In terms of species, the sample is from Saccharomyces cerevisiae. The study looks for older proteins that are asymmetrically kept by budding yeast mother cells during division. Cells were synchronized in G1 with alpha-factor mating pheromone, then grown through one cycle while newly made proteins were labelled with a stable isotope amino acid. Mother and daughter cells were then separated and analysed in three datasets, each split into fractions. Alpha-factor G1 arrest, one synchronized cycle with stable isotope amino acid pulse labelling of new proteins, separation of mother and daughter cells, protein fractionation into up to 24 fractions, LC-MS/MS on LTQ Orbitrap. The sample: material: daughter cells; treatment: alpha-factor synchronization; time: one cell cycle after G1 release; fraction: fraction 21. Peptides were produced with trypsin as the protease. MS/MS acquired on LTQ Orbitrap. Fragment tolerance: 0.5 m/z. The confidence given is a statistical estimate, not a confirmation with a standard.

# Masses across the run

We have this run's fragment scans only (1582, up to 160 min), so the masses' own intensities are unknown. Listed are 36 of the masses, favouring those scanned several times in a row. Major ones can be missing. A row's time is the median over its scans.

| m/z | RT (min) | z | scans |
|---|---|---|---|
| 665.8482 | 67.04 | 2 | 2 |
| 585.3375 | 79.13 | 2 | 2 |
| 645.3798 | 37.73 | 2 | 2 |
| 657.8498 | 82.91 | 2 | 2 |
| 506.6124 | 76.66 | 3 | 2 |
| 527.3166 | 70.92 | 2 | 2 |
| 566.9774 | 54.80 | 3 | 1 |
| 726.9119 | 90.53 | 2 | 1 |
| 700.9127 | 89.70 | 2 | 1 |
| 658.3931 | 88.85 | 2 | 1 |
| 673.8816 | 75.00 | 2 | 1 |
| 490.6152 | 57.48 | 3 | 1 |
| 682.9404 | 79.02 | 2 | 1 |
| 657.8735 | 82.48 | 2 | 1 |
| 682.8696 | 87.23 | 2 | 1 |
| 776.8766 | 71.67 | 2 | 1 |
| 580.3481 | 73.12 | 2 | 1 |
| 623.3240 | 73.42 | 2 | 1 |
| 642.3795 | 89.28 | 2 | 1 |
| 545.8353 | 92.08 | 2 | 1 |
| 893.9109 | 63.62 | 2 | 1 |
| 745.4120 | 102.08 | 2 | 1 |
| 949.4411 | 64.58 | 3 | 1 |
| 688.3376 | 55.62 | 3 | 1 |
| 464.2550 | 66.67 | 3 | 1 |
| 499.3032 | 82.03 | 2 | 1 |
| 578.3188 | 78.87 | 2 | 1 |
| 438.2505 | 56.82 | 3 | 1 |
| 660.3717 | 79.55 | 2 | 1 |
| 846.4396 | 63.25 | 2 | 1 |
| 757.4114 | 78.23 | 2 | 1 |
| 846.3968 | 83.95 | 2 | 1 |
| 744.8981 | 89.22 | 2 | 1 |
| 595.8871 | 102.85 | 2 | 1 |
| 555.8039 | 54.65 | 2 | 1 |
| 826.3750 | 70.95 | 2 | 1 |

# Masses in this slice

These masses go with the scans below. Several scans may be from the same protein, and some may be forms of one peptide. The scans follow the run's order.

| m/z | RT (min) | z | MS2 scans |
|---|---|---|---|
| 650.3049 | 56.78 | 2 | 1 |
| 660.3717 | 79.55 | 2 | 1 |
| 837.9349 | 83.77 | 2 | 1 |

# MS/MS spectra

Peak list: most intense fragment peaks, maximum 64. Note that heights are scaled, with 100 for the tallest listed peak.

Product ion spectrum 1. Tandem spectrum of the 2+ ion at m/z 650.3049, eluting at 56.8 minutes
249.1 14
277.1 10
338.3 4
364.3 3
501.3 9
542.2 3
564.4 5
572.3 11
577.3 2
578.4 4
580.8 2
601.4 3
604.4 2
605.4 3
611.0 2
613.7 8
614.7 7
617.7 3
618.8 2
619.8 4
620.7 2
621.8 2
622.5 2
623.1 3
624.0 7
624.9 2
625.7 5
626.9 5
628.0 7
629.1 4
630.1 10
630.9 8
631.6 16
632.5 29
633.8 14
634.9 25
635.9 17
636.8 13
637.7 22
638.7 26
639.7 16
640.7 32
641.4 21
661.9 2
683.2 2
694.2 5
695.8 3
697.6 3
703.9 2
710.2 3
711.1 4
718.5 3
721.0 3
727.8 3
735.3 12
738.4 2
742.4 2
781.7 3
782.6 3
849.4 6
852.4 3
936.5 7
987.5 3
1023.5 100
Marked peaks: {"338.3": "y2 +YR", "501.3": "y3 +Y", "572.3": "y4 +A", "735.3": "y5 +Y", "849.4": "y6 +N", "936.5": "y7 +S", "1023.5": "y8 +S", "277.1": "b2 +YI", "364.3": "b3 +S", "249.1": "a2", "641.4": "precursor-18(2+)"}
Call: YISSNYAYYR
Certainty: almost certain, 99%
Source protein: Fork head protein homolog 2 (FKH2, P41813)

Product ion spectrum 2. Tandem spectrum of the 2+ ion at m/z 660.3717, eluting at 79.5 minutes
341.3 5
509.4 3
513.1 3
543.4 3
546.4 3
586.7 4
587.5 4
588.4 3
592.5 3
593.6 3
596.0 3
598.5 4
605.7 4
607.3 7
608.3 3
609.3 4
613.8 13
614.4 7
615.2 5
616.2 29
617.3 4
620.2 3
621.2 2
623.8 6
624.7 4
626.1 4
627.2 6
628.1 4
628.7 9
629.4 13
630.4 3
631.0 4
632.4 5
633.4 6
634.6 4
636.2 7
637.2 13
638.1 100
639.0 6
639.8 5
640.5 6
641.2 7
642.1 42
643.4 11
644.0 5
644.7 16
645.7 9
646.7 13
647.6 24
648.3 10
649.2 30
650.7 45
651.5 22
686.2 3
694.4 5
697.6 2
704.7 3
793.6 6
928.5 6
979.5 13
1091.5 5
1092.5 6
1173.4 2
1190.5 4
Marked peaks: {"694.4": "y6", "979.5": "y9 +SVV", "1092.5": "y10 +I", "341.3": "b3 +NLI", "509.4": "b5-18", "609.3": "b6-17"}
Call: NLISVVNTGQFK
Certainty: highly likely, 90%
Source protein: Conserved oligomeric Golgi complex subunit 4 (COG4, Q06096)

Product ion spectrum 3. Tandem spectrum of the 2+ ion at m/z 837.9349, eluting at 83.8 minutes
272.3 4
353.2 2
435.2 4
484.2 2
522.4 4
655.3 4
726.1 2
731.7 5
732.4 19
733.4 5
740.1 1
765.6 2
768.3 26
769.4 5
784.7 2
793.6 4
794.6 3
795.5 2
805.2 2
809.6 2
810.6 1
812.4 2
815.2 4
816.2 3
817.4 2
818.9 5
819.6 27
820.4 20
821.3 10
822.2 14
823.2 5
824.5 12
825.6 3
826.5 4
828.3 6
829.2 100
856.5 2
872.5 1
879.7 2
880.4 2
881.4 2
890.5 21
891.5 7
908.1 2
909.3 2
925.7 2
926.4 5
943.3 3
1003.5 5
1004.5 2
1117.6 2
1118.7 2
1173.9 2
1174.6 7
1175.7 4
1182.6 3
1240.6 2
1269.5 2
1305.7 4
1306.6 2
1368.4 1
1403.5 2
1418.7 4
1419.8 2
Marked peaks: {"272.3": "y2 +PR", "435.2": "y3 +Y", "522.4": "y4 +S", "732.4": "y6 +PL", "819.6": "y7 +S", "890.5": "y8 +A", "1003.5": "y9 +I", "1117.6": "y10 +N", "1174.6": "y11 +G", "1305.7": "y12 +M", "1418.7": "y13 +L", "856.5": "b8", "872.5": "y8-18", "353.2": "b3-17", "484.2": "b4-17", "655.3": "b6-17", "829.2": "precursor-18(2+)", "733.4": "y6 M+1", "891.5": "y8 M+1", "1004.5": "y9 M+1", "1118.7": "y10 M+1", "1175.7": "y11 M+1", "1306.6": "y12 M+1", "1419.8": "y13 M+1"}
Call: QQLMGNIASPLSYPR
Certainty: almost certain, 99%
Source protein: Protein SOK2 (SOK2, P53438)

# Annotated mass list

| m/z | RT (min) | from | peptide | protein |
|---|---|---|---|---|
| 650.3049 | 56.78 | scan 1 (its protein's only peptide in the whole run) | YISSNYAYYR | FKH2 (rests on one peptide) |
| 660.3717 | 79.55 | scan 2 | NLISVVNTGQFK | COG4 |
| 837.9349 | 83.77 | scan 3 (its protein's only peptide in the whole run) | QQLMGNIASPLSYPR | SOK2 (rests on one peptide) |